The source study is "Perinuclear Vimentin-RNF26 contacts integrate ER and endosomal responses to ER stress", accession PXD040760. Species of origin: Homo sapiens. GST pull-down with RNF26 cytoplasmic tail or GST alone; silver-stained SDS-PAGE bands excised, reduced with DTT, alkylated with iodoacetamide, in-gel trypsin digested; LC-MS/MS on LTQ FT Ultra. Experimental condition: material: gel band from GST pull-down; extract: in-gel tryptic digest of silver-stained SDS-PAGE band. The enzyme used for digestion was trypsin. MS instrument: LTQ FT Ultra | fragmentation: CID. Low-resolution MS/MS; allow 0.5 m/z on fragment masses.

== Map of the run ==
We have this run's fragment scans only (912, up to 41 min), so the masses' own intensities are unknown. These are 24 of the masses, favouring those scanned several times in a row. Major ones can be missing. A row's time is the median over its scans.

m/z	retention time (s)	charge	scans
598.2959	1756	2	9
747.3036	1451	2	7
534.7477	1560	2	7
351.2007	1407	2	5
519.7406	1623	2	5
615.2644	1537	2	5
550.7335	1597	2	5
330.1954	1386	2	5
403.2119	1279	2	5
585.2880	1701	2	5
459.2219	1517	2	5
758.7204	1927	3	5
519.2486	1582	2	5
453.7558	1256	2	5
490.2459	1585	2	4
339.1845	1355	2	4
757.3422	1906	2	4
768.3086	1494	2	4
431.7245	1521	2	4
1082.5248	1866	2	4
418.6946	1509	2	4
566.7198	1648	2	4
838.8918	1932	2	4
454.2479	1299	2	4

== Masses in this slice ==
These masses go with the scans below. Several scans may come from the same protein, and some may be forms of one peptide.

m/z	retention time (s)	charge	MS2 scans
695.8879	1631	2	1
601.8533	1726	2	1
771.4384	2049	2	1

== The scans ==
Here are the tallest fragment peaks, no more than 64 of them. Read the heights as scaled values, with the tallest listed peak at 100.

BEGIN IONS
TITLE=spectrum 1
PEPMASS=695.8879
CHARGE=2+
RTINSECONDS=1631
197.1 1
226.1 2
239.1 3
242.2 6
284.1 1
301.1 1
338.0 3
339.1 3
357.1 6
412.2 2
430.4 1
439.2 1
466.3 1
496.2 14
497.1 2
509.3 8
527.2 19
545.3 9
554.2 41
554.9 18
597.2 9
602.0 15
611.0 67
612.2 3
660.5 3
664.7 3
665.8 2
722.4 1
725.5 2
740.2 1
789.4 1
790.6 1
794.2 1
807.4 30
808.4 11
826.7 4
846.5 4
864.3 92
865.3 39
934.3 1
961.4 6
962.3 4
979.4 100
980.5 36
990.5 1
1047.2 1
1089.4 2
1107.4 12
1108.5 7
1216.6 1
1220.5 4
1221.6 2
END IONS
Fragment assignments: 338.0 y2 +YR, 496.2 y4 +GT, 597.2 y5 +T, 807.4 y7 +PL, 864.3 y8 +G, 979.4 y9 +D, 1107.4 y10 +K, 554.2 y10^2+, 1220.5 y11 +L, 611.0 y11^2+, 660.5 y12^2+ +V, 284.1 b3 +AVL, 412.2 b4 +K, 527.2 b5 +D, 1216.6 b12, 789.4 y7-18, 846.5 y8-18, 961.4 y9-18, 545.3 y10-18^2+, 602.0 y11-18^2+, 509.3 b5-18, 497.1 y4 M+1, 808.4 y7 M+1, 865.3 y8 M+1, 980.5 y9 M+1, 1108.5 y10 M+1, 1221.6 y11 M+1
Top candidate: AVLKDGPLTGTYR
Chance of being right: 0.99

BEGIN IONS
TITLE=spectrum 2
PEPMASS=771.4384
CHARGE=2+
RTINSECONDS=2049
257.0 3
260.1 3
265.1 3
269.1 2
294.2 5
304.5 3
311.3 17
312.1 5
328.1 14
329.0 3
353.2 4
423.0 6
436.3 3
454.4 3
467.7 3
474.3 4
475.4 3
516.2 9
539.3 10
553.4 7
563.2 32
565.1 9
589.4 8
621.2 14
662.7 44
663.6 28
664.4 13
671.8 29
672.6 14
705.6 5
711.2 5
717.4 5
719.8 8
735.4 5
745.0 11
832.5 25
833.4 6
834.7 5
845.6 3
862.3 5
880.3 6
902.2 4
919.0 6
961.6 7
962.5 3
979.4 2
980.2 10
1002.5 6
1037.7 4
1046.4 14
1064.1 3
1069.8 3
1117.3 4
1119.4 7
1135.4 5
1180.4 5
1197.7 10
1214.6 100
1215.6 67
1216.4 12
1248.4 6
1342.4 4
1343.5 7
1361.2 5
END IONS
Fragment assignments: 260.1 y2 +LK, 563.2 y5 +GVF, 832.5 y8 +AVV, 1002.5 y10 +GL, 1214.6 y12 +PD, 671.8 y13^2+ +Q, 328.1 b3 +AQQ, 880.3 b9, 979.4 b10 +V, 1135.4 b12 +GV, 1197.7 y12-17, 862.3 b9-18, 961.6 b10-18, 662.7 y13-18^2+ or y6, 833.4 y8 M+1, 1215.6 y12 M+1
Top candidate: AQQPDGLAVVGVFLK
Chance of being right: 0.99

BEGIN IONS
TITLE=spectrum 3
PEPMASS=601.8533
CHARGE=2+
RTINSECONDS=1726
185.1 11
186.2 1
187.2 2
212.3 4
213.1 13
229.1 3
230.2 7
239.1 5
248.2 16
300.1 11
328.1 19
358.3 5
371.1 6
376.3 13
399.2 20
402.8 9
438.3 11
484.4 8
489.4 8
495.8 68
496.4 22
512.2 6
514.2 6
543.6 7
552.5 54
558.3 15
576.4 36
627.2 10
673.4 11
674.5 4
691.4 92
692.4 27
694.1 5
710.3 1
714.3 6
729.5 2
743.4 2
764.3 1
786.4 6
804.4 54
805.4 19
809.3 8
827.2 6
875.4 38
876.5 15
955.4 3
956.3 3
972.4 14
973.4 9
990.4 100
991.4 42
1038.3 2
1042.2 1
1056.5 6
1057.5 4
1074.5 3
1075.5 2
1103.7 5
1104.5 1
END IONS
Fragment assignments: 248.2 y2 +TK, 376.3 y3 +K, 489.4 y4 +I, 576.4 y5 +S, 691.4 y6 +D, 804.4 y7 +L, 402.8 y7^2+, 875.4 y8 +A, 438.3 y8^2+, 990.4 y9 +D, 495.8 y9^2+, 1103.7 y10 +L, 552.5 y10^2+, 213.1 b2 +VL, 328.1 b3 +D, 399.2 b4 +A, 512.2 b5 +L, 627.2 b6 +D, 714.3 b7 +S, 955.4 b9 +IK, 1056.5 b10 +T, 230.2 y2-18, 358.3 y3-18, 558.3 y5-18, 673.4 y6-18, 786.4 y7-18, 809.3 b8-18, 185.1 a2, 300.1 a3, 674.5 y6-18 M+1, 692.4 y6 M+1, 805.4 y7 M+1, 876.5 y8 M+1, 991.4 y9 M+1, 1057.5 b10 M+1, 1104.5 y10 M+1
Top candidate: VLDALDSIKTK
Chance of being right: 0.99

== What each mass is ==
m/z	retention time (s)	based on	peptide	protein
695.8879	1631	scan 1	AVLKDGPLTGTYR	CA2 of Bos taurus, a contaminant
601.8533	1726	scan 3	VLDALDSIKTK	CA2 of Bos taurus, a contaminant
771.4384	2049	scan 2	AQQPDGLAVVGVFLK	CA2 of Bos taurus, a contaminant

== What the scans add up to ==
- Scans 1, 2 and 3: 3 peptides of Carbonic anhydrase 2 (CA2, P00921, Bos taurus), a common contaminant. These scans cover residues 77-89, 134-148 and 159-169 of its 260 residues.